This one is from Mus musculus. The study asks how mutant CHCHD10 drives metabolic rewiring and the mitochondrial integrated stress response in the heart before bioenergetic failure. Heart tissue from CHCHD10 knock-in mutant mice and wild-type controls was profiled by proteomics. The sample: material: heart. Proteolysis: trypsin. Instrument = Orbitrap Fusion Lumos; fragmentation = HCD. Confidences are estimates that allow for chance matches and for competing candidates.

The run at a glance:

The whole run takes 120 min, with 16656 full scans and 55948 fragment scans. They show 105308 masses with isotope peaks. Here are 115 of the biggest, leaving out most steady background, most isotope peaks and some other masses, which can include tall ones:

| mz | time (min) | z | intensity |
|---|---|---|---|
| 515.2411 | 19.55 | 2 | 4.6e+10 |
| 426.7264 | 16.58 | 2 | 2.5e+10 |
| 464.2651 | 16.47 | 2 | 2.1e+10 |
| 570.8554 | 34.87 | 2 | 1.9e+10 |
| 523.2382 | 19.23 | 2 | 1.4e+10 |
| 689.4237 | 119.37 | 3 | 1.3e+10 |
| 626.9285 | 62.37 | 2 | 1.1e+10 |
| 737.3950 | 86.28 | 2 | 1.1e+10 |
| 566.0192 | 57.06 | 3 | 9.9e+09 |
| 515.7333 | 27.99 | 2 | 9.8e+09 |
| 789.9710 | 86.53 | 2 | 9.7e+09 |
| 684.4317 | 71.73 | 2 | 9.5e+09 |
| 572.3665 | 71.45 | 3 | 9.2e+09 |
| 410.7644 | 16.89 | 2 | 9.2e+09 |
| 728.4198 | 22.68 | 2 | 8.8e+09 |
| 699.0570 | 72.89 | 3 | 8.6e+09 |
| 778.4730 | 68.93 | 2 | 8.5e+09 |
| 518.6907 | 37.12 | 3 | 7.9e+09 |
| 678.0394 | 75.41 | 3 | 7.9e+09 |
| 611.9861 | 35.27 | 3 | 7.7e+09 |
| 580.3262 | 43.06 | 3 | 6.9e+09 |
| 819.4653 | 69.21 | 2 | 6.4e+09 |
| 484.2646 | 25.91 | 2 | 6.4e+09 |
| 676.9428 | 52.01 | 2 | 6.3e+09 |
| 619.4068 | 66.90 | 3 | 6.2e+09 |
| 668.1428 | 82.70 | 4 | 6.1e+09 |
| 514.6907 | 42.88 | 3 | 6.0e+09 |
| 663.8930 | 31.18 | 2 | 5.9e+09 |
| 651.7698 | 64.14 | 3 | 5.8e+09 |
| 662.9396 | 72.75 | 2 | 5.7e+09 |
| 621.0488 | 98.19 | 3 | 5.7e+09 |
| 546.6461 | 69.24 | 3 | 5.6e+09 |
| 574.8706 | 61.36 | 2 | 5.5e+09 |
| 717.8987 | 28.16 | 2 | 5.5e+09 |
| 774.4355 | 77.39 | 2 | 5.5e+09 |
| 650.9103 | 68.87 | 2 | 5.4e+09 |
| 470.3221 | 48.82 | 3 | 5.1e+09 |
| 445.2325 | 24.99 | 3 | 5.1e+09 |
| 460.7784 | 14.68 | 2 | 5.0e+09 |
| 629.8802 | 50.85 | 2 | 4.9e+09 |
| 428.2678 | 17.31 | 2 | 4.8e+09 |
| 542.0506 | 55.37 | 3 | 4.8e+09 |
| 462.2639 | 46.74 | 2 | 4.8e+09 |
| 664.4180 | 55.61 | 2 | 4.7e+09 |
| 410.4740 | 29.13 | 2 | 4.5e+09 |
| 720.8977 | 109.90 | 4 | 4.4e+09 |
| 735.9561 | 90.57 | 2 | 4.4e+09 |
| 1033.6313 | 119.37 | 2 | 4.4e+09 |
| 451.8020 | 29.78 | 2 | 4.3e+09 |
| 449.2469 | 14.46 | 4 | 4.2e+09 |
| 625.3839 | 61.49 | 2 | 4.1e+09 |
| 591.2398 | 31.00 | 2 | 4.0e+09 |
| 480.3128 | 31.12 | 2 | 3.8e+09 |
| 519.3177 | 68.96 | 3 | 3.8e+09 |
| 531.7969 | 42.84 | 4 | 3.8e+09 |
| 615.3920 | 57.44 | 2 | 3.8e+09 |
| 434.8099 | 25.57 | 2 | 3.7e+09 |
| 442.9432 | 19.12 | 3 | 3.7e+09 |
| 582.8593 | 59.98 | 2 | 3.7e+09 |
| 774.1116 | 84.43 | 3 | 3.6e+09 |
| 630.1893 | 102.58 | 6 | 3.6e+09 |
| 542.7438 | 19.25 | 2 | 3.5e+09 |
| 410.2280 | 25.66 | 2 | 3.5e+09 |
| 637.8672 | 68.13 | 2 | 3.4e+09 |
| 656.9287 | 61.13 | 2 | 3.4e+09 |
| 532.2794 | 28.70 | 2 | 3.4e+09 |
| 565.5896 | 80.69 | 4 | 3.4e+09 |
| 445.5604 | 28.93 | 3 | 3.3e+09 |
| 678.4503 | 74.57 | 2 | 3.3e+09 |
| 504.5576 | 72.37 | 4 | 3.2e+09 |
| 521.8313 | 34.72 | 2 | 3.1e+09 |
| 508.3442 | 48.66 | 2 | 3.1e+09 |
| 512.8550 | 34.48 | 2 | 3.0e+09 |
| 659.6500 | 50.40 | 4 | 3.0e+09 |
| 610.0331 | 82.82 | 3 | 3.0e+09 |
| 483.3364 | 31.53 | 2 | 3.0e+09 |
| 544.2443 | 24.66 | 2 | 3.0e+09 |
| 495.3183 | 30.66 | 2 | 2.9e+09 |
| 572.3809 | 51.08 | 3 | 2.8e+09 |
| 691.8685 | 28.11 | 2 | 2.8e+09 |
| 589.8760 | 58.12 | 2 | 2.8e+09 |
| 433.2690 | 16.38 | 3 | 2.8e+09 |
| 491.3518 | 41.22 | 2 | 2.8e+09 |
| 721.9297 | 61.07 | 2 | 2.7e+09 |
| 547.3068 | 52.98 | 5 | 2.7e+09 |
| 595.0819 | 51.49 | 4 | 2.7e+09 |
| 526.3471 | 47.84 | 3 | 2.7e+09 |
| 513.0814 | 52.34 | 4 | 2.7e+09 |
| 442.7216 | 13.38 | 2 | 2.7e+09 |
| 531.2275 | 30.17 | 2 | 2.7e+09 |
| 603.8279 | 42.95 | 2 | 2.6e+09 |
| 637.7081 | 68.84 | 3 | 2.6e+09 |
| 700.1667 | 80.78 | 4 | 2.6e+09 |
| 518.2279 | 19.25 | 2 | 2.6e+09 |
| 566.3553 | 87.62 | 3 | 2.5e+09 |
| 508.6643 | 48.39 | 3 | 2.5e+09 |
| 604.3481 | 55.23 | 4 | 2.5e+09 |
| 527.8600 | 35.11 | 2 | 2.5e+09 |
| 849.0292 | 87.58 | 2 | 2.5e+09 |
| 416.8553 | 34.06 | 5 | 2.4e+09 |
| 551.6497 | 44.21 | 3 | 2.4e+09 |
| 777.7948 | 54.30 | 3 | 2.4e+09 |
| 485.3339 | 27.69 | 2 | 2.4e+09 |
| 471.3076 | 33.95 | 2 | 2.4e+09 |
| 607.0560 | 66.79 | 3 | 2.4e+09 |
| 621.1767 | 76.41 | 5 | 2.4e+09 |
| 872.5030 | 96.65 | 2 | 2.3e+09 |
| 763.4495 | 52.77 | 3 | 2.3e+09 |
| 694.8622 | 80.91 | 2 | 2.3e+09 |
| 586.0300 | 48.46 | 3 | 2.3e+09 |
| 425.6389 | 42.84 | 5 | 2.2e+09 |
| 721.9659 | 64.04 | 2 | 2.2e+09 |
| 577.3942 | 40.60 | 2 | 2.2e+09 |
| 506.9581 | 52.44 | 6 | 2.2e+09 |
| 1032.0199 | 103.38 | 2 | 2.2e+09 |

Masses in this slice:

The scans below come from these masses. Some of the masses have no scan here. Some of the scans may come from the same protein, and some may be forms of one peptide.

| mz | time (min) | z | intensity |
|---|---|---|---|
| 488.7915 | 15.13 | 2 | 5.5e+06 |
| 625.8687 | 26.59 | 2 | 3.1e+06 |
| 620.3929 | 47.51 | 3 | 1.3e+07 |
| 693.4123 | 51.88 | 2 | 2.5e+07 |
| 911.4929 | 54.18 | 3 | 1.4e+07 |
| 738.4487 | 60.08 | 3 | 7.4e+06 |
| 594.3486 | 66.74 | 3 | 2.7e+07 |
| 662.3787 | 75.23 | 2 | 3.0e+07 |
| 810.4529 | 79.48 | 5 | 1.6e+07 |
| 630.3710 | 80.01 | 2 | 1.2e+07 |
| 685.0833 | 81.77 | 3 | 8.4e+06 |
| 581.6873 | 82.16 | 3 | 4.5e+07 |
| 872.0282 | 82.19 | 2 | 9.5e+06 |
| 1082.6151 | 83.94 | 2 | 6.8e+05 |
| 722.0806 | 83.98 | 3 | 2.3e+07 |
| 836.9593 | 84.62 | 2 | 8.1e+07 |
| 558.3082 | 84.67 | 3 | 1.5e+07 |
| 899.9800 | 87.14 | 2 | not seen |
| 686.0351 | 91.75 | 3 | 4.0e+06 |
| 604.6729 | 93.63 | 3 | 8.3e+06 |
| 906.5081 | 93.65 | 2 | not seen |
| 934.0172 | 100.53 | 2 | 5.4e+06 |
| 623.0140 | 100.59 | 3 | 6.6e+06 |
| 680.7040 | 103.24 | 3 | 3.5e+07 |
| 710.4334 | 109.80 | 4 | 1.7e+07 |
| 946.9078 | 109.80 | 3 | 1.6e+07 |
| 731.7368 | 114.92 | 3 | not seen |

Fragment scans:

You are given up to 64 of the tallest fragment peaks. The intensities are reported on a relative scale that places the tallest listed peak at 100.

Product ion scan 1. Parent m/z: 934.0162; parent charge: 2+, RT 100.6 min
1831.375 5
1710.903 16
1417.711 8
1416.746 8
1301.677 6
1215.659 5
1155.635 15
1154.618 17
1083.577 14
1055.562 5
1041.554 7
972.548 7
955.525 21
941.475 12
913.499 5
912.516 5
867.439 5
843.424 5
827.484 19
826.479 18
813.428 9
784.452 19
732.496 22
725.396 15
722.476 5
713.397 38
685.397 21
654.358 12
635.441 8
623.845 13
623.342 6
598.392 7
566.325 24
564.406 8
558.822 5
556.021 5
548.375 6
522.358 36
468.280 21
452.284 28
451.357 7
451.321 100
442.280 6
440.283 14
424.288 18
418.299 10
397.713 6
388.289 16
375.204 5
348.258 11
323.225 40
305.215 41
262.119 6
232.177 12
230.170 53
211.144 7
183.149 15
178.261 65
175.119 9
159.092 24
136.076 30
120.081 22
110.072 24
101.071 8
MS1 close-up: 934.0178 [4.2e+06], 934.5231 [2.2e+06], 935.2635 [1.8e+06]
Top hit: (+304.21)-FNFLEQAFDK(+304.21)
P(correct): 0.99
Source protein: BTB/POZ domain-containing protein KCTD12 (Kctd12, Q6WVG3)
Assigned peaks: 101.071: imm(Q) | 120.081: imm(F) | 305.215: cleaved tag | 375.204: NFL internal | 424.288: a1 | 451.321: y1 | 452.284: b1 | 566.325: b2 | 685.397: a3 | 713.397: b3 | 784.452: y4 | 826.479: b4 | 912.516: y5 | 955.525: b5 | 1041.554: y6 | 1083.577: b6 | 1154.618: b7 | 1301.677: b8

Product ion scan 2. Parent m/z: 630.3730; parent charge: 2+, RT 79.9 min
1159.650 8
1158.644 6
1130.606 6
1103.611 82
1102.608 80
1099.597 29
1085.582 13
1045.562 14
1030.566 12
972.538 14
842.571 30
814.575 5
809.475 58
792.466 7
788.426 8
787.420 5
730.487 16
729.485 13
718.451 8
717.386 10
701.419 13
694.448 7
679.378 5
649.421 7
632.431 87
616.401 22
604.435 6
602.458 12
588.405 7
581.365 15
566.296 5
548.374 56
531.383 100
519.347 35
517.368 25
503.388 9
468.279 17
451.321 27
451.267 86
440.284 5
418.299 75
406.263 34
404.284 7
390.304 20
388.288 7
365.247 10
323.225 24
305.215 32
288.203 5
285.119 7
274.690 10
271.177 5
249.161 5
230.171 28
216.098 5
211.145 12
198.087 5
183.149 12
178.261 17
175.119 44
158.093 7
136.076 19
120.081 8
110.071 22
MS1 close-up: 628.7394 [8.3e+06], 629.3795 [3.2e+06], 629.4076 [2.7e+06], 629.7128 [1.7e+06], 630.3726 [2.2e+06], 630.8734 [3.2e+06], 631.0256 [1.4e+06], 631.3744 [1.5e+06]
Top hit: (+304.21)-YILDYLR
P(correct): 0.99
Source protein: BTB/POZ domain-containing protein KCTD12 (Kctd12, Q6WVG3) (or a close relative)
Assigned peaks: 136.076: imm(Y) | 158.093: y1-NH3 | 175.119: y1 | 271.177: y2-NH3 | 288.203: y2 | 305.215: cleaved tag | 440.284: a1 | 451.267: y3 | 468.279: b1 | 566.296: y4 | 581.365: b2 | 679.378: y5 | 694.448: b3 | 792.466: y6 | 809.475: b4 | 972.538: b5

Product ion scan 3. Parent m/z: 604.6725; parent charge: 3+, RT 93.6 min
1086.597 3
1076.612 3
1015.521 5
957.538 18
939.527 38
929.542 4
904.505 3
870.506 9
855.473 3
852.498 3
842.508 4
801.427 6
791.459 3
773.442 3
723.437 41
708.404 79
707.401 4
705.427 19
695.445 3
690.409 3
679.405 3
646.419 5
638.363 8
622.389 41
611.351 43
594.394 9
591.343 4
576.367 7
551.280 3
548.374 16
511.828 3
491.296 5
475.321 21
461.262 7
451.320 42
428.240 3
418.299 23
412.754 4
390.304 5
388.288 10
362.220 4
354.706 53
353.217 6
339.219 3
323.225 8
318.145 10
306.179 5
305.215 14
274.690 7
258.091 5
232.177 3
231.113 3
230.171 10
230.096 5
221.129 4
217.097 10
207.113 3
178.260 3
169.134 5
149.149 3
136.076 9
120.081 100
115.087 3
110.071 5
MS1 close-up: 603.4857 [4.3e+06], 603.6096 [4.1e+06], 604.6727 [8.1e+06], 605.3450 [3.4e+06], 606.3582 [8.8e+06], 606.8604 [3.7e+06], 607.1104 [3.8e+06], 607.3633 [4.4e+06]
Top hit: (+304.21)-LGFTFSFPC(+57.02)K(+304.21)
P(correct): 0.99
Source protein: Hexokinase-1 (Hk1, P17710) (or a close relative)
Assigned peaks: 120.081: imm(F) | 230.096: PC(+57.02)-CO internal | 258.091: PC(+57.02) internal | 305.215: cleaved tag | 306.179: y2++ | 354.706: y3++ | 390.304: a1 | 418.299: b1 | 428.240: y4++ | 451.320: y1 | 475.321: b2 | 594.394: a3 | 611.351: y2 | 622.389: b3 | 695.445: a4 | 705.427: b4-H2O | 708.404: y3 | 723.437: b4 | 842.508: a5 | 852.498: b5-H2O | 855.473: y4 | 870.506: b5 | 929.542: a6 | 939.527: b6-H2O | 957.538: b6 | 1086.597: b7-H2O

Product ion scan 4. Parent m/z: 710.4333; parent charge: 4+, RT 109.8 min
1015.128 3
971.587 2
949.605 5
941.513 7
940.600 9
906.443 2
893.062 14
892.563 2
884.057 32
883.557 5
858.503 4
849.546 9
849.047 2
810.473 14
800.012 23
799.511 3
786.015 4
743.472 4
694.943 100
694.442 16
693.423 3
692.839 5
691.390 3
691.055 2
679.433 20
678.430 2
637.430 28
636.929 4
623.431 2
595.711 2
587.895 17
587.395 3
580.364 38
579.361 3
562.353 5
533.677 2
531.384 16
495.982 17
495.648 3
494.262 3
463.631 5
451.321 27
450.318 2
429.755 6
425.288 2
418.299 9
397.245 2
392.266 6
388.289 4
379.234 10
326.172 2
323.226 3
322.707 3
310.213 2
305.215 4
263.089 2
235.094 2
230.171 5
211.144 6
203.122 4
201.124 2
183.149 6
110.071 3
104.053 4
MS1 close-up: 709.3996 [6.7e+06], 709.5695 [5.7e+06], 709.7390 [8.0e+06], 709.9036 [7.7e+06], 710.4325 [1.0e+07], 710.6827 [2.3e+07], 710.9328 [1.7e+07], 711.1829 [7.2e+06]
Top hit: (+304.21)-ILPNK(+304.21)VDPLVSLMMVEK(+304.21)
P(correct): 0.99
Source protein: 26S proteasome regulatory subunit 8 (Psmc5, P62196)
Assigned peaks: 104.053: imm(M) | 183.149: LP-CO internal | 201.124: SL internal | 211.144: LP internal | 235.094: MM-CO internal | 263.089: MM internal | 305.215: cleaved tag | 310.213: PLV internal | 326.172: DPL internal | 397.245: PLVS internal | 418.299: b1 | 451.321: y1 | 531.384: b2 | 562.353: y2-H2O | 580.364: y2 | 587.895: b5++ | 637.430: b6++ | 679.433: y3 | 694.943: b7++ | 743.472: b8++ | 800.012: b9++ | 810.473: y4 | 849.546: b10++ | 858.503: PNK(+304.21)VD internal | 884.057: b11-H2O++ | 893.062: b11++ | 940.600: b12-H2O++ | 941.513: y5 | 949.605: b12++ | 1015.128: b13++

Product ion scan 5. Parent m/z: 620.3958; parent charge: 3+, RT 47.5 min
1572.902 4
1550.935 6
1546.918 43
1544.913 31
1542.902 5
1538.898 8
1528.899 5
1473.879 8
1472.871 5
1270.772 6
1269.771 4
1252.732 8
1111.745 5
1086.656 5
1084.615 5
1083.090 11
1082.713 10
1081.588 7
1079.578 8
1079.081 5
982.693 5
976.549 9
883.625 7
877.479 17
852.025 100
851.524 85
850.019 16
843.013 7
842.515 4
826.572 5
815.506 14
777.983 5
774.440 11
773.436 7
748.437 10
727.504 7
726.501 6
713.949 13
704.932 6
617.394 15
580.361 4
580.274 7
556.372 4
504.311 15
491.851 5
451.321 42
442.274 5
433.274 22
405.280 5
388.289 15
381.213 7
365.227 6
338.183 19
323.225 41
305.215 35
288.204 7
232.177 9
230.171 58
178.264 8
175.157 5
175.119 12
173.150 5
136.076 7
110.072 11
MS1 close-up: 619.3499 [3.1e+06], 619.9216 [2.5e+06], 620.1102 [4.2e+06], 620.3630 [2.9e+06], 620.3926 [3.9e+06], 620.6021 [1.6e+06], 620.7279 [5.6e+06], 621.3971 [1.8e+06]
Top hit: (+304.21)-QALMEVK(+304.21)K(+304.21)
P(correct): 0.99
Source protein: Hexokinase-1 (Hk1, P17710)
Assigned peaks: 305.215: cleaved tag | 405.280: a1 | 433.274: b1 | 451.321: y1 | 491.851: y3++ | 504.311: b2 | 556.372: y4++ | 617.394: b3 | 704.932: b7++ | 713.949: y7++ | 748.437: b4 | 877.479: b5 | 883.625: y2 | 976.549: b6 | 982.693: y3 | 1111.745: y4

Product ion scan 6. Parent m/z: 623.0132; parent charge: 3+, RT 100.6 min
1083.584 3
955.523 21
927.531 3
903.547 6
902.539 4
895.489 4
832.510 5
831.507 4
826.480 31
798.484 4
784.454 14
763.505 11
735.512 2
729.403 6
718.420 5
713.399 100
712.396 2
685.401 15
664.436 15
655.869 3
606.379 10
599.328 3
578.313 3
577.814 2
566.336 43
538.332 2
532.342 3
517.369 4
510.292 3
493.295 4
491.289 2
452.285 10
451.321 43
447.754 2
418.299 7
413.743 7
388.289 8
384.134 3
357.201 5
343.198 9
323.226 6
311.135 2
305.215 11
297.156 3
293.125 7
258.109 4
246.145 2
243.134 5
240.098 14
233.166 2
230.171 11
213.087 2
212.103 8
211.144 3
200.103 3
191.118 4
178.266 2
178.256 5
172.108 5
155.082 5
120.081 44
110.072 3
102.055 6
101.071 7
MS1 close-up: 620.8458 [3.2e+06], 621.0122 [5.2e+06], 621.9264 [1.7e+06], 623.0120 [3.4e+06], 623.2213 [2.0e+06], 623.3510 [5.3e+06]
The same neutral mass as scan 1, in a different charge state and at about the same time. Recurring here: scan 1's b1, b3, b4, b5, b6, y1 and y4.
Top hit: (+304.21)-FNFLEQAFDK(+304.21)
P(correct): 0.99
Source protein: BTB/POZ domain-containing protein KCTD12 (Kctd12, Q6WVG3)
Assigned peaks: 101.071: imm(Q) | 102.055: imm(E) | 120.081: imm(F) | 172.108: QA-CO internal | 200.103: QA internal | 240.098: EQ-H2O internal | 243.134: LE internal | 258.109: EQ internal | 305.215: cleaved tag | 447.754: y5-H2O++ | 451.321: y1 | 452.285: b1 | 538.332: a2 | 685.401: a3 | 713.399: b3 | 784.454: y4 | 798.484: a4 | 826.480: b4 | 895.489: y5-NH3 | 927.531: a5 | 955.523: b5 | 1083.584: b6

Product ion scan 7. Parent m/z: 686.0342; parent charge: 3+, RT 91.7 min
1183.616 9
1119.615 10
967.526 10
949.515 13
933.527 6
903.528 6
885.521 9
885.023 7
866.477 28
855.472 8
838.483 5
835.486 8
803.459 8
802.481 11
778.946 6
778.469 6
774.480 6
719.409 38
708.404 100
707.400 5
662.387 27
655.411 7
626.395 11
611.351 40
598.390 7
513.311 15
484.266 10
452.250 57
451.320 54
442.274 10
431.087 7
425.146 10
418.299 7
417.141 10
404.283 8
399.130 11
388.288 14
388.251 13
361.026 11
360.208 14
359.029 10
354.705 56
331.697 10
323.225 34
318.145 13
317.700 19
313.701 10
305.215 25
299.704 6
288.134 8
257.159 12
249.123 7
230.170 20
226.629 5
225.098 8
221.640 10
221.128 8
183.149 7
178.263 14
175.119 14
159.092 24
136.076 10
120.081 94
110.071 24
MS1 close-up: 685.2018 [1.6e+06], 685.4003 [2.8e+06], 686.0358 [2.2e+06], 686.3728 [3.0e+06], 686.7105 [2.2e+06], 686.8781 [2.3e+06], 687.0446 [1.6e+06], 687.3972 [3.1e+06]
Relative to scan 3, this peptide measures about 244.09 Da heavier. The peaks in common include scan 3's y1, y2, y3, y3++ and y4. Moved by the same mass: scan 3's b1 to 662.387 (b3 here), b2 to 719.409 (b4 here), b3 to 866.477 (b5 here), b4 to 967.526 (b6 here).
Top hit: (+304.21)-M(+15.99)PLGFTFSFPC(+57.02)K(+304.21)
P(correct): 0.99
Source protein: Hexokinase-1 (Hk1, P17710)
Assigned peaks: 120.081: imm(F) | 221.128: FT-CO internal | 249.123: FT internal | 305.215: cleaved tag | 354.705: y3++ | 451.320: y1 | 452.250: b1 | 598.390: b3-CH4SO | 611.351: y2 | 655.411: b4-CH4SO | 662.387: b3 | 708.404: y3 | 719.409: b4 | 802.481: b5-CH4SO | 838.483: a5 | 855.472: y4 | 866.477: b5 | 903.528: b6-CH4SO | 949.515: b6-H2O | 967.526: b6 | 1183.616: b8-H2O

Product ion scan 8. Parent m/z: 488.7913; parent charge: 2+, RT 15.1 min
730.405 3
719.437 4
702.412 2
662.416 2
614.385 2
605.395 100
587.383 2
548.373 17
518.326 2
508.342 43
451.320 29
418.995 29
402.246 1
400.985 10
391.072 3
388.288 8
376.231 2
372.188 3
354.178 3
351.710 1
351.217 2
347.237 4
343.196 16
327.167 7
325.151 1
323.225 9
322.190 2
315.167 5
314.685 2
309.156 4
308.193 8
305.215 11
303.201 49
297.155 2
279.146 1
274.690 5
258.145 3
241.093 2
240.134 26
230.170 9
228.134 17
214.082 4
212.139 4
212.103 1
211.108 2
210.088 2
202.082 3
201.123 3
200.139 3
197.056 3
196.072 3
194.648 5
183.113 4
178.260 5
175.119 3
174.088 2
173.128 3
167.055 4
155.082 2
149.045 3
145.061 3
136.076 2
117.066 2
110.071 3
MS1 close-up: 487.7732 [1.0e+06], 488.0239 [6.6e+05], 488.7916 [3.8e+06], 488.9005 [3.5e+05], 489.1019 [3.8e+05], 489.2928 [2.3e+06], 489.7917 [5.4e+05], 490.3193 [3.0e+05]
Top hit: GSLNPGK(+304.21)
P(correct): 0.98
Source protein: Hexokinase-1 (Hk1, P17710) (or a close relative)
Assigned peaks: 117.066: a2 | 145.061: b2 | 155.082: PG internal | 173.128: SL-CO internal | 183.113: SL-H2O internal | 200.139: LN-CO internal | 201.123: SL internal | 212.103: NP internal | 228.134: LN internal | 240.134: b3-H2O | 258.145: b3 | 297.155: SLN-H2O internal | 305.215: cleaved tag | 315.167: SLN internal | 351.710: y4-NH3++ | 354.178: b4-H2O | 372.188: b4 | 451.320: y1 | 508.342: y2 | 587.383: y3-H2O | 605.395: y3 | 702.412: y4-NH3 | 719.437: y4

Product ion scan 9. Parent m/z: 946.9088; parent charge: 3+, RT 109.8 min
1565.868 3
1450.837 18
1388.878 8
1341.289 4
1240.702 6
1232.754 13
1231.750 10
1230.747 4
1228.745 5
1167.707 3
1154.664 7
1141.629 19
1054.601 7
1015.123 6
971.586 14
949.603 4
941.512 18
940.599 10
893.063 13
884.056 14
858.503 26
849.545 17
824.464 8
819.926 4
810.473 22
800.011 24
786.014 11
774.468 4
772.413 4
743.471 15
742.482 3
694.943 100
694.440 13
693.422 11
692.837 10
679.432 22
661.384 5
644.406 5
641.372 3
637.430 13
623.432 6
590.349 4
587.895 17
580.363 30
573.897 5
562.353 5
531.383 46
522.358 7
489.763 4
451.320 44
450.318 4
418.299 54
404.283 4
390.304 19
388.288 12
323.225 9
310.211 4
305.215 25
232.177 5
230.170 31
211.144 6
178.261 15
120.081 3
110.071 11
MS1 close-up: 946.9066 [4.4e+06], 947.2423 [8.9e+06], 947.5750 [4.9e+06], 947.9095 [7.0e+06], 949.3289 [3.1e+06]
Same neutral mass as scan 4, at another charge and at about the same time. Recurring here: scan 4's b11++, b12++, b13++, y1, y2, y3, y4 and y5.
Top hit: (+304.21)-ILPNK(+304.21)VDPLVSLMMVEK(+304.21)
P(correct): 0.99
Source protein: 26S proteasome regulatory subunit 8 (Psmc5, P62196)
Assigned peaks: 211.144: LP internal | 305.215: cleaved tag | 310.211: PLV internal | 390.304: a1 | 418.299: b1 | 451.320: y1 | 531.383: b2 | 562.353: y2-H2O | 580.363: y2 | 587.895: b5++ | 637.430: b6++ | 641.372: PLVSLM internal | 644.406: PNK(+304.21) internal | 679.432: y3 | 694.943: b7++ | 742.482: b4 | 743.471: b8++ | 800.011: b9++ | 810.473: y4 | 824.464: y12-NH3++ | 849.545: b10++ | 858.503: PNK(+304.21)VD internal | 884.056: b11-H2O++ | 893.063: b11++ | 940.599: b12-H2O++ | 941.512: y5 | 949.603: b12++ | 1015.123: b13++ | 1054.601: y6 | 1141.629: y7 | 1154.664: y15++ | 1240.702: y8 | 1388.878: b7 | 1450.837: y10 | 1565.868: y11

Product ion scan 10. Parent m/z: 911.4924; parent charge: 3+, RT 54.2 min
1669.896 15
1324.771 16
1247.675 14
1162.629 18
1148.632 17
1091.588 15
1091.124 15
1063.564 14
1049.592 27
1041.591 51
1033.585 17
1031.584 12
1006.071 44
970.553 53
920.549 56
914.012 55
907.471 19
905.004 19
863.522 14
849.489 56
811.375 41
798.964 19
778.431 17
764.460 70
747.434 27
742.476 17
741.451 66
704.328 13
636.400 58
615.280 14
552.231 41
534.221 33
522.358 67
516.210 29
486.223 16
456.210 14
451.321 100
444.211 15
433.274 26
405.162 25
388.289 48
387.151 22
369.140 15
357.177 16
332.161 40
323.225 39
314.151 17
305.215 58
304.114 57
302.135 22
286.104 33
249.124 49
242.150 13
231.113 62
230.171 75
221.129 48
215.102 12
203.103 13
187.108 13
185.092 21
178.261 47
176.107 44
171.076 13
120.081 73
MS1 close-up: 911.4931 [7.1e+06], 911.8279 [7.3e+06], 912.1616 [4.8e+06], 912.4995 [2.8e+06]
Top hit: FTTSDVAAIETDK(+304.21)EGVQNAK(+304.21)
P(correct): 0.99
Source protein: Hexokinase-1 (Hk1, P17710)
Assigned peaks: 120.081: imm(F) | 185.092: TT-H2O internal | 187.108: DV-CO internal | 203.103: TT internal | 215.102: DV internal | 221.129: a2 | 231.113: b2-H2O | 242.150: VAA internal | 249.124: b2 | 286.104: TSD-H2O internal | 302.135: SDV internal | 304.114: TSD internal | 305.215: cleaved tag | 332.161: b3-H2O | 357.177: DVAA internal | 405.162: TTSD internal | 451.321: y1 | 522.358: y2 | 534.221: b5-H2O | 552.231: b5 | 636.400: y3 | 704.328: b7-H2O | 741.451: y8++ | 747.434: y4-NH3 | 764.460: y4 | 778.431: ETDK(+304.21) internal | 798.964: y9++ | 849.489: y10++ | 863.522: y5 | 905.004: y11-H2O++ | 914.012: y11++ | 920.549: y6 | 970.553: y12++ | 1006.071: y13++ | 1031.584: y7-H2O | 1041.591: y14++ | 1049.592: y7 | 1091.124: y15++ | 1148.632: y16++

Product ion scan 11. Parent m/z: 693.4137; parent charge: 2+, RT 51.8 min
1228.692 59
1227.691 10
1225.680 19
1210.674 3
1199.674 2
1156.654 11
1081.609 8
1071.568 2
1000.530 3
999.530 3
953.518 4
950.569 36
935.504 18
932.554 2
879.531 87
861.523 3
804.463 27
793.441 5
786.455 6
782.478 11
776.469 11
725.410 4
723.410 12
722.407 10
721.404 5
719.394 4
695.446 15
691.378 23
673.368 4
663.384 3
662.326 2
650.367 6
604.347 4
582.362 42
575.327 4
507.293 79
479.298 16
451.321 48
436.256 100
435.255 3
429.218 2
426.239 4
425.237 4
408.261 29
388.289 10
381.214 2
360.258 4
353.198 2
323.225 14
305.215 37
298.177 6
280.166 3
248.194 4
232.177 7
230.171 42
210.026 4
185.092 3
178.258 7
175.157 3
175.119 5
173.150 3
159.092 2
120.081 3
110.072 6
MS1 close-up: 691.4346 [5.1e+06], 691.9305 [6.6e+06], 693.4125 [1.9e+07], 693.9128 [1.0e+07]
Top hit: (+304.21)-MAPSIMK(+304.21)
P(correct): 0.99
Source protein: Syntenin-1 (Sdcbp, O08992)
Assigned peaks: 185.092: PS internal | 280.166: PSI-H2O internal | 298.177: PSI internal | 305.215: cleaved tag | 408.261: a1 | 429.218: PSIM internal | 436.256: b1 | 451.321: y1 | 479.298: a2 | 507.293: b2 | 582.362: y2 | 604.347: b3 | 663.384: a4 | 673.368: b4-H2O | 691.378: b4 | 695.446: y3 | 776.469: a5 | 782.478: y4 | 786.455: b5-H2O | 804.463: b5 | 861.523: y5-H2O | 879.531: y5 | 932.554: y6-H2O | 935.504: b6 | 950.569: y6

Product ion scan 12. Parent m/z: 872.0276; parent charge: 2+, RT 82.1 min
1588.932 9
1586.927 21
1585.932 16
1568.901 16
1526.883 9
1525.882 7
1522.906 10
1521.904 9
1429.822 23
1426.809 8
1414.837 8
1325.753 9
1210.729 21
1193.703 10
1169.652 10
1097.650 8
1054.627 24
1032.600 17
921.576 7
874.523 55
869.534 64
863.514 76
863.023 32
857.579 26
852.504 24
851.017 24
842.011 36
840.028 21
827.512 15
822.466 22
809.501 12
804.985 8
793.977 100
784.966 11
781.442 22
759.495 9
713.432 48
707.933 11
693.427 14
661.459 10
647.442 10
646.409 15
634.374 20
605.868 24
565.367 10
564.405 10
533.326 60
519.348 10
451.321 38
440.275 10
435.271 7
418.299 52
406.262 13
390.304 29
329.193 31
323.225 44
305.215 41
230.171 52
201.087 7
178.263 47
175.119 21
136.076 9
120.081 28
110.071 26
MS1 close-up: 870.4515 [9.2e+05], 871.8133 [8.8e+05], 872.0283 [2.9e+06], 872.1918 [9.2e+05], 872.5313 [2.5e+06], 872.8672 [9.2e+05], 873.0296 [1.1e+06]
Top hit: (+304.21)-IDILDSALLRPGR
P(correct): 0.99
Source protein: 26S proteasome regulatory subunit 8 (Psmc5, P62196)
Assigned peaks: 175.119: y1 | 305.215: cleaved tag | 329.193: y3 | 390.304: a1 | 418.299: b1 | 435.271: y8++ | 533.326: b2 | 605.868: y11++ | 646.409: b3 | 707.933: b10++ | 759.495: b4 | 784.966: b12++ | 852.504: y8-NH3 | 863.023: parent-H2O++ | 863.514: parent-NH3++ | 869.534: y8 | 874.523: b5 | 1032.600: b7 | 1097.650: y10 | 1193.703: y11-NH3 | 1210.729: y11 | 1325.753: y12

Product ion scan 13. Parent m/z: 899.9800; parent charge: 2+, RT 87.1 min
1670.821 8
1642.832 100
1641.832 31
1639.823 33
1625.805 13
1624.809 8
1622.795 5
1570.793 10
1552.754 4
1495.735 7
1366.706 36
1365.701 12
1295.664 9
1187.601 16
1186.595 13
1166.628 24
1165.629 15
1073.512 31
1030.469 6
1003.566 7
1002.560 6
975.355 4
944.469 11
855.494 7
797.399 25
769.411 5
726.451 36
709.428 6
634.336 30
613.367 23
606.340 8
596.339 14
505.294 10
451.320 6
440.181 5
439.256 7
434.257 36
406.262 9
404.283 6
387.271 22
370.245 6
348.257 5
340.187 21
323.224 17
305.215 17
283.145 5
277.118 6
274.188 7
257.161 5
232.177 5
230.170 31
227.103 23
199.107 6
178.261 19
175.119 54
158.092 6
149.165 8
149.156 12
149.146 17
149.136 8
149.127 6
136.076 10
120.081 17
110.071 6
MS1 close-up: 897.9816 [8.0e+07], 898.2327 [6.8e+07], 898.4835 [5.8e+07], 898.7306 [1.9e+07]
Top hit: (+304.21)-EAEYFELPELVR
P(correct): 0.99
Source protein: BTB/POZ domain-containing protein KCTD12 (Kctd12, Q6WVG3)
Assigned peaks: 120.081: imm(F) | 136.076: imm(Y) | 158.092: y1-NH3 | 175.119: y1 | 199.107: PE-CO internal | 227.103: PE internal | 257.161: y2-NH3 | 274.188: y2 | 277.118: FE internal | 305.215: cleaved tag | 340.187: ELP internal | 370.245: y3-NH3 | 387.271: y3 | 406.262: a1 | 434.257: b1 | 439.256: PELV internal | 440.181: EYF internal | 505.294: b2 | 596.339: y5-NH3 | 606.340: a3 | 613.367: y5 | 634.336: b3 | 709.428: y6-NH3 | 726.451: y6 | 769.411: a4 | 797.399: b4 | 855.494: y7 | 944.469: b5 | 1002.560: y8 | 1073.512: b6 | 1165.629: y9 | 1186.595: b7 | 1187.601: b7 isotope | 1365.701: y11

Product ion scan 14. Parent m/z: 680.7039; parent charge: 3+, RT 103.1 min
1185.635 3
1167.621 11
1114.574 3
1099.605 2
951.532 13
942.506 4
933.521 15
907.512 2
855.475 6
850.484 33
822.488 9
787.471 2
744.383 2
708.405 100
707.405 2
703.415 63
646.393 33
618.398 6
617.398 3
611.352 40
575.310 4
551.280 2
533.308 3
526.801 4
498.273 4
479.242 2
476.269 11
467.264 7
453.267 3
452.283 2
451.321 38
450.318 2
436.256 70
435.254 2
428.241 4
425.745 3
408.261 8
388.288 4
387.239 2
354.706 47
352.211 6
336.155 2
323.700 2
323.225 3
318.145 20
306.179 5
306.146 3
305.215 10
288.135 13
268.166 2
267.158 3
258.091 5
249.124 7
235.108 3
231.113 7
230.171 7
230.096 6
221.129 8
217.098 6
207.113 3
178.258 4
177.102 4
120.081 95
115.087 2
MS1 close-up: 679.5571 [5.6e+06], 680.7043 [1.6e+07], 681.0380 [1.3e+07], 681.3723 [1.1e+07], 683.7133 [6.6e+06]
Compared with scan 7, this peptide measures about 15.99 Da lighter. The peaks in common include scan 7's y1, y2, y3, y3++ and y4. Moved by the same mass: that scan's b1 to 436.256, b3 to 646.393, b4 to 703.415, b5 to 850.484, b6 to 951.532.
Top hit: (+304.21)-MPLGFTFSFPC(+57.02)K(+304.21)
P(correct): 0.99
Source protein: Hexokinase-1 (Hk1, P17710)
Assigned peaks: 120.081: imm(F) | 207.113: FS-CO internal | 217.098: FS-H2O internal | 221.129: FT-CO internal | 230.096: PC(+57.02)-CO internal | 231.113: FT-H2O internal | 235.108: FS internal | 249.124: FT internal | 258.091: PC(+57.02) internal | 268.166: PLG internal | 288.135: GFT-H2O internal | 305.215: cleaved tag | 306.146: GFT internal | 306.179: y2++ | 318.145: TFS-H2O internal | 336.155: TFS internal | 354.706: y3++ | 408.261: a1 | 428.241: y4++ | 436.256: b1 | 451.321: y1 | 533.308: b2 | 611.352: y2 | 618.398: a3 | 646.393: b3 | 703.415: b4 | 708.405: y3 | 822.488: a5 | 850.484: b5 | 855.475: y4 | 933.521: b6-H2O | 942.506: y5 | 951.532: b6 | 1167.621: b8-H2O | 1185.635: b8

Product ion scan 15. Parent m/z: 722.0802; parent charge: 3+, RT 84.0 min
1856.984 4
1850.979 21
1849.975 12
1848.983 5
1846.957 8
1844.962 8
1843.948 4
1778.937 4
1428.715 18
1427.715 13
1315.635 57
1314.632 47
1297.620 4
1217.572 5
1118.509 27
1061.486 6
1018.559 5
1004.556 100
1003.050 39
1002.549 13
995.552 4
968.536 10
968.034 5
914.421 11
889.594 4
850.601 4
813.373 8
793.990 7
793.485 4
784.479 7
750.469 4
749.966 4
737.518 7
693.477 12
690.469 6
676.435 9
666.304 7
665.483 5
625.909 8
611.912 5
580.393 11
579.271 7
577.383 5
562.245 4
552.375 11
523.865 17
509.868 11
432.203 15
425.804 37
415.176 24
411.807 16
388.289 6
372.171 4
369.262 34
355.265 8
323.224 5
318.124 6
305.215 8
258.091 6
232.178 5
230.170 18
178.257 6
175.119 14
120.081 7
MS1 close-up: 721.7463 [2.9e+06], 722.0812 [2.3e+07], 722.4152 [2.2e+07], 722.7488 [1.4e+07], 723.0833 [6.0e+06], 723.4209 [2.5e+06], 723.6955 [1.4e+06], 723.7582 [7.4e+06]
Top hit: (+304.21)-K(+304.21)LPVGFTFSFPC(+57.02)R
P(correct): 0.99
Source protein: Hexokinase-1 (Hk1, P17710)
Assigned peaks: 120.081: imm(F) | 175.119: y1 | 258.091: PC(+57.02) internal | 305.215: cleaved tag | 318.124: y2-NH3 | 369.262: b1++ | 415.176: y3-NH3 | 425.804: b2++ | 432.203: y3 | 523.865: b4++ | 552.375: b5++ | 562.245: y4-NH3 | 579.271: y4 | 625.909: b6++ | 666.304: y5 | 676.435: b7++ | 737.518: b1 | 749.966: b8++ | 750.469: b8++ isotope | 784.479: b9-H2O++ | 793.485: b9++ | 793.990: b9++ isotope | 813.373: y6 | 850.601: b2 | 914.421: y7 | 995.552: b12++ | 1061.486: y8 | 1118.509: y9 | 1217.572: y10 | 1314.632: y11 | 1315.635: y11 isotope | 1427.715: y12 | 1428.715: y12 isotope

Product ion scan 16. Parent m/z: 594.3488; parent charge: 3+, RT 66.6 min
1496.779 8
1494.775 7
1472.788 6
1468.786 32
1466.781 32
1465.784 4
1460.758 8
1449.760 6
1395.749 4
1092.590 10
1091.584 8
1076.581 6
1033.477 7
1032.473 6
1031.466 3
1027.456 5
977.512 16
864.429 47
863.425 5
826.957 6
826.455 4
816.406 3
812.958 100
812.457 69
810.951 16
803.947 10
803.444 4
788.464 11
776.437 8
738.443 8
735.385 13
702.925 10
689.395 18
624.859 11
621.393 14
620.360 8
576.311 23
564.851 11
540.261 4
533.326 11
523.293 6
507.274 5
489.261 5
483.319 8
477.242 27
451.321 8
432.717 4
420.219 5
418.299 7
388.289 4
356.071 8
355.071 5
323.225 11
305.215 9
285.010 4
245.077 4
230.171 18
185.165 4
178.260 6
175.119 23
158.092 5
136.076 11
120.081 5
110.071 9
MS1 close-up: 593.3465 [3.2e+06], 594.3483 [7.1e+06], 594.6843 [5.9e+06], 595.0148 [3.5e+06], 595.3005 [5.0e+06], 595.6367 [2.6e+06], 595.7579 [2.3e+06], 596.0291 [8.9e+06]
Top hit: (+304.21)-IDK(+304.21)YLYAMR
P(correct): 0.99
Source protein: Hexokinase-1 (Hk1, P17710)
Assigned peaks: 136.076: imm(Y) | 158.092: y1-NH3 | 175.119: y1 | 305.215: cleaved tag | 418.299: b1 | 483.319: b3++ | 533.326: b2 | 540.261: y4 | 564.851: b4++ | 621.393: b5++ | 624.859: y7++ | 702.925: b6++ | 738.443: b7++ | 816.406: y6

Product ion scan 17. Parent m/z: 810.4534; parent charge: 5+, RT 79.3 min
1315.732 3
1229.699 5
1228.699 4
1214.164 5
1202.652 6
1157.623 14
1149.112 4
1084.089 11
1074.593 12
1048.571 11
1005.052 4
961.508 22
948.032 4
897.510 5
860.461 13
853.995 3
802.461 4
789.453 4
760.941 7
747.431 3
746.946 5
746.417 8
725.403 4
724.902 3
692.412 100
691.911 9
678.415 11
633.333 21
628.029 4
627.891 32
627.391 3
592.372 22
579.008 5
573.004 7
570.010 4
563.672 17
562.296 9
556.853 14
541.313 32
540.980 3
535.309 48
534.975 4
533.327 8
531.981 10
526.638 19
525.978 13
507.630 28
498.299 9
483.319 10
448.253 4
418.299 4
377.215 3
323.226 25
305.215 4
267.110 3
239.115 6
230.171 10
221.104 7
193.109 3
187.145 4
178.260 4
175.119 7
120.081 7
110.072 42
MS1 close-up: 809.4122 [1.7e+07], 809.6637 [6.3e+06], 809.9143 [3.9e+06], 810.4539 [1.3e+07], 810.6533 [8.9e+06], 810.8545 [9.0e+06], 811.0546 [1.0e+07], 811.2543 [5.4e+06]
Top hit: unknown

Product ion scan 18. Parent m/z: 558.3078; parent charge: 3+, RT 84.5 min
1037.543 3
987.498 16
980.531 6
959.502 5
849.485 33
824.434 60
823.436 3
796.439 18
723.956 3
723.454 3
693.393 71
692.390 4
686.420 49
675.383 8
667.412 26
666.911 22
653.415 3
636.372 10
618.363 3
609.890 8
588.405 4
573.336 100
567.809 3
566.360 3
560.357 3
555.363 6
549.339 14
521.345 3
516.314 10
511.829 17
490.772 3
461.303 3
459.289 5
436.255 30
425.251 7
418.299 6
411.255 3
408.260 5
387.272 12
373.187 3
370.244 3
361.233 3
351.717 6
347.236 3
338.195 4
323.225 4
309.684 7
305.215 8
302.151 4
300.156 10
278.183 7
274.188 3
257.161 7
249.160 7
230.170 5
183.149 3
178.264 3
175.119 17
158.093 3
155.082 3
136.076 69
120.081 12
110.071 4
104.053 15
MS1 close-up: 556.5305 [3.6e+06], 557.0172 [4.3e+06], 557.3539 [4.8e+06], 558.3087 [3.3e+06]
Top hit: (+304.21)-MISGMYLGEIVR
P(correct): 0.99
Source protein: Hexokinase-1 (Hk1, P17710) (or a close relative)
Assigned peaks: 104.053: imm(M) | 136.076: imm(Y) | 158.093: y1-NH3 | 175.119: y1 | 257.161: y2-NH3 | 274.188: y2 | 300.156: LGE internal | 305.215: cleaved tag | 370.244: y3-NH3 | 387.272: y3 | 408.260: a1 | 436.255: b1 | 516.314: y4 | 521.345: a2 | 549.339: b2 | 573.336: y5 | 618.363: b3-H2O | 636.372: b3 | 675.383: b4-H2O | 686.420: y6 | 693.393: b4 | 796.439: a5 | 824.434: b5 | 849.485: y7 | 959.502: a6 | 980.531: y8 | 987.498: b6 | 1037.543: y9

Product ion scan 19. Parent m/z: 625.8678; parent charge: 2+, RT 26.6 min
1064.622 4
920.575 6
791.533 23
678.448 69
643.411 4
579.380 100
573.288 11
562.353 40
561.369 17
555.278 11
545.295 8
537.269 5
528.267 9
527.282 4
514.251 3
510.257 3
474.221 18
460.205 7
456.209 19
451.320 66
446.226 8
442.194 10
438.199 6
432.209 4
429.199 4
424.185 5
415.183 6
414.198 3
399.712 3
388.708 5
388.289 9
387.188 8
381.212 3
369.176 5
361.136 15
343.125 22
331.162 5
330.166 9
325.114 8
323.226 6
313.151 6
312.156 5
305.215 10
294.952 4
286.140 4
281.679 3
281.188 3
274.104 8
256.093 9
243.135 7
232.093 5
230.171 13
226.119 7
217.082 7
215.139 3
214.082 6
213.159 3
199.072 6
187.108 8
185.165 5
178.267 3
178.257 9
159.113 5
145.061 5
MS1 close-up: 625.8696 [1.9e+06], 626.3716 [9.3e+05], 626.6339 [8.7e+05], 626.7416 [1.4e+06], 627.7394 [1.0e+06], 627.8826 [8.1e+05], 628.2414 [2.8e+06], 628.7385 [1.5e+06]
Top hit: VSGSELVQK(+304.21)
P(correct): 0.99
Source protein: 26S proteasome regulatory subunit 8 (Psmc5, P62196)
Assigned peaks: 145.061: SG internal | 159.113: a2 | 185.165: LV-CO internal | 187.108: b2 | 199.072: SE-H2O internal | 213.159: LV internal | 214.082: SGS-H2O internal | 215.139: EL-CO internal | 217.082: SE internal | 226.119: b3-H2O | 232.093: SGS internal | 243.135: EL internal | 256.093: GSE-H2O internal | 274.104: GSE internal | 305.215: cleaved tag | 312.156: SEL-H2O internal | 313.151: b4-H2O | 330.166: SEL internal | 331.162: b4 | 361.136: SGSE internal | 387.188: GSEL internal | 432.209: a5 | 442.194: b5-H2O | 451.320: y1 | 460.205: b5 | 545.295: a6 | 555.278: b6-H2O | 561.369: y2-H2O | 562.353: y2-NH3 | 573.288: b6 | 579.380: y2 | 678.448: y3 | 791.533: y4 | 920.575: y5 | 1064.622: y7

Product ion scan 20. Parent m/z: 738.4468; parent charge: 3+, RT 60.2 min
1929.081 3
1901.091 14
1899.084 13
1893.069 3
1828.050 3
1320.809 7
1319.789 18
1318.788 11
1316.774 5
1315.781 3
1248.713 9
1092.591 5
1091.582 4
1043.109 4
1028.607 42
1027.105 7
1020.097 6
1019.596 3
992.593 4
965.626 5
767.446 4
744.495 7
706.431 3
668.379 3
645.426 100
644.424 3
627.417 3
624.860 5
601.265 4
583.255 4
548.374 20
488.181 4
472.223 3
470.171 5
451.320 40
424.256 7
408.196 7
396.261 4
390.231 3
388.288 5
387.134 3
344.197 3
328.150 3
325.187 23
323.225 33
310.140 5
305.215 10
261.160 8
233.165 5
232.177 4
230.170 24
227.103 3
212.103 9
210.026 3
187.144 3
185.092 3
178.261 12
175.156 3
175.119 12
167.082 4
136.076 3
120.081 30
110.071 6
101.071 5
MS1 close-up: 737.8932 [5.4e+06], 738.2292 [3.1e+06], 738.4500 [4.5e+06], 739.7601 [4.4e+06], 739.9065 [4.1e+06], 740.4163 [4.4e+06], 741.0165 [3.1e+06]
Compared with scan 16, this peptide measures about 432.29 Da heavier. Recurring here: that scan's y1 and y7++. Moved by the same mass: scan 16's b2 to 965.626 (b3 here), y6 to 1248.713 (y7 here).
Top hit: (+304.21)-K(+304.21)IDK(+304.21)YLYAMR
P(correct): 0.60
Source protein: Hexokinase-1 (Hk1, P17710), if the peptide is right
Assigned peaks: 136.076: imm(Y) | 175.119: y1 | 305.215: cleaved tag | 624.860: y7++ | 965.626: b3 | 1248.713: y7

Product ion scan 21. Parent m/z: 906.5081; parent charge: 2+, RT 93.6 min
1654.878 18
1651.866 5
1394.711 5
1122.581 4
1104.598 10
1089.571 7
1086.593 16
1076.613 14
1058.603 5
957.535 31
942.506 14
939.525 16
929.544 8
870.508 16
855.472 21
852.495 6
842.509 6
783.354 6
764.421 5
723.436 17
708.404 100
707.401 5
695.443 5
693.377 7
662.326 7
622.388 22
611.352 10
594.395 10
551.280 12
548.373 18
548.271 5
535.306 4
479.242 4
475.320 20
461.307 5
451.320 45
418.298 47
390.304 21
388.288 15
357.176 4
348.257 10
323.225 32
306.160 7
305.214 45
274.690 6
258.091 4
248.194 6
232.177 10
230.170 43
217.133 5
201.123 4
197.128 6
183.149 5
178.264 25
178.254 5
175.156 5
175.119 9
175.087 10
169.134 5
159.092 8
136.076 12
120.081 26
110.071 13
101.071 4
The same neutral mass as scan 3, in a different charge state and at about the same time. Shared peaks include scan 3's b3, b4, b5, b6, y1, y2, y3 and y4.
Top hit: (+304.21)-LGFTFSFPC(+57.02)K(+304.21)
P(correct): 0.99
Source protein: Hexokinase-1 (Hk1, P17710) (or a close relative)
Assigned peaks: 120.081: imm(F) | 258.091: PC(+57.02) internal | 305.214: cleaved tag | 390.304: a1 | 418.298: b1 | 451.320: y1 | 475.320: b2 | 594.395: a3 | 611.352: y2 | 622.388: b3 | 695.443: a4 | 708.404: y3 | 723.436: b4 | 842.509: a5 | 852.495: b5-H2O | 855.472: y4 | 870.508: b5 | 929.544: a6 | 939.525: b6-H2O | 942.506: y5 | 957.535: b6 | 1076.613: a7 | 1086.593: b7-H2O | 1089.571: y6 | 1104.598: b7 | 1394.711: y9

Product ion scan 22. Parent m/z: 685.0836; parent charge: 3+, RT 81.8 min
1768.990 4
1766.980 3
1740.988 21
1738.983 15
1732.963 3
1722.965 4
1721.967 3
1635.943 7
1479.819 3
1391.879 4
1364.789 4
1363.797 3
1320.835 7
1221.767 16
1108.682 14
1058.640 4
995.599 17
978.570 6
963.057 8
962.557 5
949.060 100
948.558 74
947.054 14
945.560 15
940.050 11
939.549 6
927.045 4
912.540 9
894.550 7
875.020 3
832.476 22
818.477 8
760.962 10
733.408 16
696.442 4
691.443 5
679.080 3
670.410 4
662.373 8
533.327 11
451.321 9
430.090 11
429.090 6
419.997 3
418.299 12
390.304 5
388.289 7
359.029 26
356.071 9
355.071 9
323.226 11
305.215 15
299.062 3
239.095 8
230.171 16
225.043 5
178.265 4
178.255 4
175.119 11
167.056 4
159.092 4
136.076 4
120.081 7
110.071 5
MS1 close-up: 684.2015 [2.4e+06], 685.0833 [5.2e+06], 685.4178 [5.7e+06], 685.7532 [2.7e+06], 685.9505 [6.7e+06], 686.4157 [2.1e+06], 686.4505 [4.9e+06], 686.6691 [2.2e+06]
Top hit: (+304.21)-IDEAVLITWTK(+304.21)R
P(correct): 0.99
Source protein: Hexokinase-1 (Hk1, P17710)
Assigned peaks: 159.092: imm(W) | 175.119: y1 | 305.215: cleaved tag | 390.304: a1 | 418.299: b1 | 533.327: b2 | 662.373: b3 | 679.080: parent-H2O+++ | 691.443: y3-NH3 | 696.442: y9++ | 733.408: b4 | 760.962: y10++ | 818.477: y11++ | 832.476: b5 | 894.550: y4 | 945.560: b6 | 978.570: y5-NH3 | 995.599: y5 | 1058.640: b7 | 1108.682: y6 | 1221.767: y7 | 1320.835: y8 | 1391.879: y9 | 1635.943: y11

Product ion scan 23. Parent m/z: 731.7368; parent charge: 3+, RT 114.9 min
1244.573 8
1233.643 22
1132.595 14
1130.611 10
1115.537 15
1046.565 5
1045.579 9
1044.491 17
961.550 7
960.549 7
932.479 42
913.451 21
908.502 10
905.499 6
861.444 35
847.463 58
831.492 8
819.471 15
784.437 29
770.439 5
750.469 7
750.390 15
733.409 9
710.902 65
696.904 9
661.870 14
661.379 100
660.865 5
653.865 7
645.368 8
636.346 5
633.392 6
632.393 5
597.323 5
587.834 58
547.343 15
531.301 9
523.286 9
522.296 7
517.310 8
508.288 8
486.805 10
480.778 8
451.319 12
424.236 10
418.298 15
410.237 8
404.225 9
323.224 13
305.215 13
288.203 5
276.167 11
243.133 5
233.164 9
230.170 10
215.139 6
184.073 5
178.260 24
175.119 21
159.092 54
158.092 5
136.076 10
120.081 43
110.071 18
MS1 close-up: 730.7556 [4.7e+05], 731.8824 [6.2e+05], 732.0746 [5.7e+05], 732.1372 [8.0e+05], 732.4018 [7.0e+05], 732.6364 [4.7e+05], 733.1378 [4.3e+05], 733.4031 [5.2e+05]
Top hit: (+304.21)-LENWITSLAESQLQTR
P(correct): 0.99
Source protein: Signal transducer and activator of transcription 3 (Stat3, P42227)
Assigned peaks: 158.092: y1-NH3 | 159.092: imm(W) | 175.119: y1 | 215.139: IT internal | 276.167: y2 | 305.215: cleaved tag | 404.225: y3 | 418.298: b1 | 517.310: y4 | 523.286: y9++ | 547.343: b2 | 633.392: a3 | 645.368: y5 | 661.379: b3 | 819.471: a4 | 847.463: b4 | 861.444: y7 | 932.479: y8 | 960.549: b5 | 961.550: b5 isotope | 1130.611: b7-H2O | 1132.595: y10 | 1233.643: y11

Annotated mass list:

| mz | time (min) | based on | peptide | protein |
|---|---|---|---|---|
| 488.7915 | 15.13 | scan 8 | GSLNPGK(+304.21) | Hk1 (or a close relative) |
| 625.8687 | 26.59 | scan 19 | VSGSELVQK(+304.21) | Psmc5 |
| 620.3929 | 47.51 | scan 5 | (+304.21)-QALMEVK(+304.21)K(+304.21) | Hk1 |
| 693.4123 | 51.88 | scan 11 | (+304.21)-MAPSIMK(+304.21) | Sdcbp |
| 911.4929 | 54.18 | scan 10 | FTTSDVAAIETDK(+304.21)EGVQNAK(+304.21) | Hk1 |
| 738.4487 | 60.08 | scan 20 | (+304.21)-K(+304.21)IDK(+304.21)YLYAMR (uncertain) | Hk1, if the peptide is right |
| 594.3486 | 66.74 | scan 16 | (+304.21)-IDK(+304.21)YLYAMR | Hk1 |
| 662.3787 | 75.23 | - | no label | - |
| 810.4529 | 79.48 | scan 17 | no label | - |
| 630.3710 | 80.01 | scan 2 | (+304.21)-YILDYLR | Kctd12 (or a close relative) |
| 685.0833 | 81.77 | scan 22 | (+304.21)-IDEAVLITWTK(+304.21)R | Hk1 |
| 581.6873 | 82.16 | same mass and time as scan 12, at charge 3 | (+304.21)-IDILDSALLRPGR | Psmc5 |
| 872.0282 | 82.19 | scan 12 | (+304.21)-IDILDSALLRPGR | Psmc5 |
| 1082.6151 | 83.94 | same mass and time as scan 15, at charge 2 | (+304.21)-K(+304.21)LPVGFTFSFPC(+57.02)R | Hk1 |
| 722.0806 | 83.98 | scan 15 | (+304.21)-K(+304.21)LPVGFTFSFPC(+57.02)R | Hk1 |
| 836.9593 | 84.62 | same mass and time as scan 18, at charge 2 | (+304.21)-MISGMYLGEIVR | Hk1 (or a close relative) |
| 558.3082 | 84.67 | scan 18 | (+304.21)-MISGMYLGEIVR | Hk1 (or a close relative) |
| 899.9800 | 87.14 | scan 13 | (+304.21)-EAEYFELPELVR | Kctd12 |
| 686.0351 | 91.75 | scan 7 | (+304.21)-M(+15.99)PLGFTFSFPC(+57.02)K(+304.21) | Hk1 |
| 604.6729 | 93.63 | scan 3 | (+304.21)-LGFTFSFPC(+57.02)K(+304.21) | Hk1 (or a close relative) |
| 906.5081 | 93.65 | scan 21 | (+304.21)-LGFTFSFPC(+57.02)K(+304.21) | Hk1 (or a close relative) |
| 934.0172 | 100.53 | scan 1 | (+304.21)-FNFLEQAFDK(+304.21) | Kctd12 |
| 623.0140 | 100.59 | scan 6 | (+304.21)-FNFLEQAFDK(+304.21) | Kctd12 |
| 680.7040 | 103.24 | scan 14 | (+304.21)-MPLGFTFSFPC(+57.02)K(+304.21) | Hk1 |
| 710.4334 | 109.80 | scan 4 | (+304.21)-ILPNK(+304.21)VDPLVSLMMVEK(+304.21) | Psmc5 |
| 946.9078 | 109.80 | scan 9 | (+304.21)-ILPNK(+304.21)VDPLVSLMMVEK(+304.21) | Psmc5 |
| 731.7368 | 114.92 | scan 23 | (+304.21)-LENWITSLAESQLQTR | Stat3 |

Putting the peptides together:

- Scans 1, 2, 6 and 13: 3 peptides of BTB/POZ domain-containing protein KCTD12 (Kctd12, Q6WVG3). These scans cover residues 91-97, 116-127 and 276-285 of its 327 residues. 1 of the peptides could also come from a close relative.
- Scans 3, 5, 7, 8, 10, 14, 15, 16, 18, 21 and 22: 9 peptides of Hexokinase-1 (Hk1, P17710). These scans cover residues 78-86, 203-215, 219-230, 340-346, 390-409, 538-545, 652-663 and 800-811 of its 974 residues. 3 of the peptides could also come from a close relative. Scan 20 may belong here too.
- Scans 4, 9, 12 and 19: 3 peptides of 26S proteasome regulatory subunit 8 (Psmc5, P62196). These scans cover residues 126-142, 214-222 and 298-310 of its 406 residues.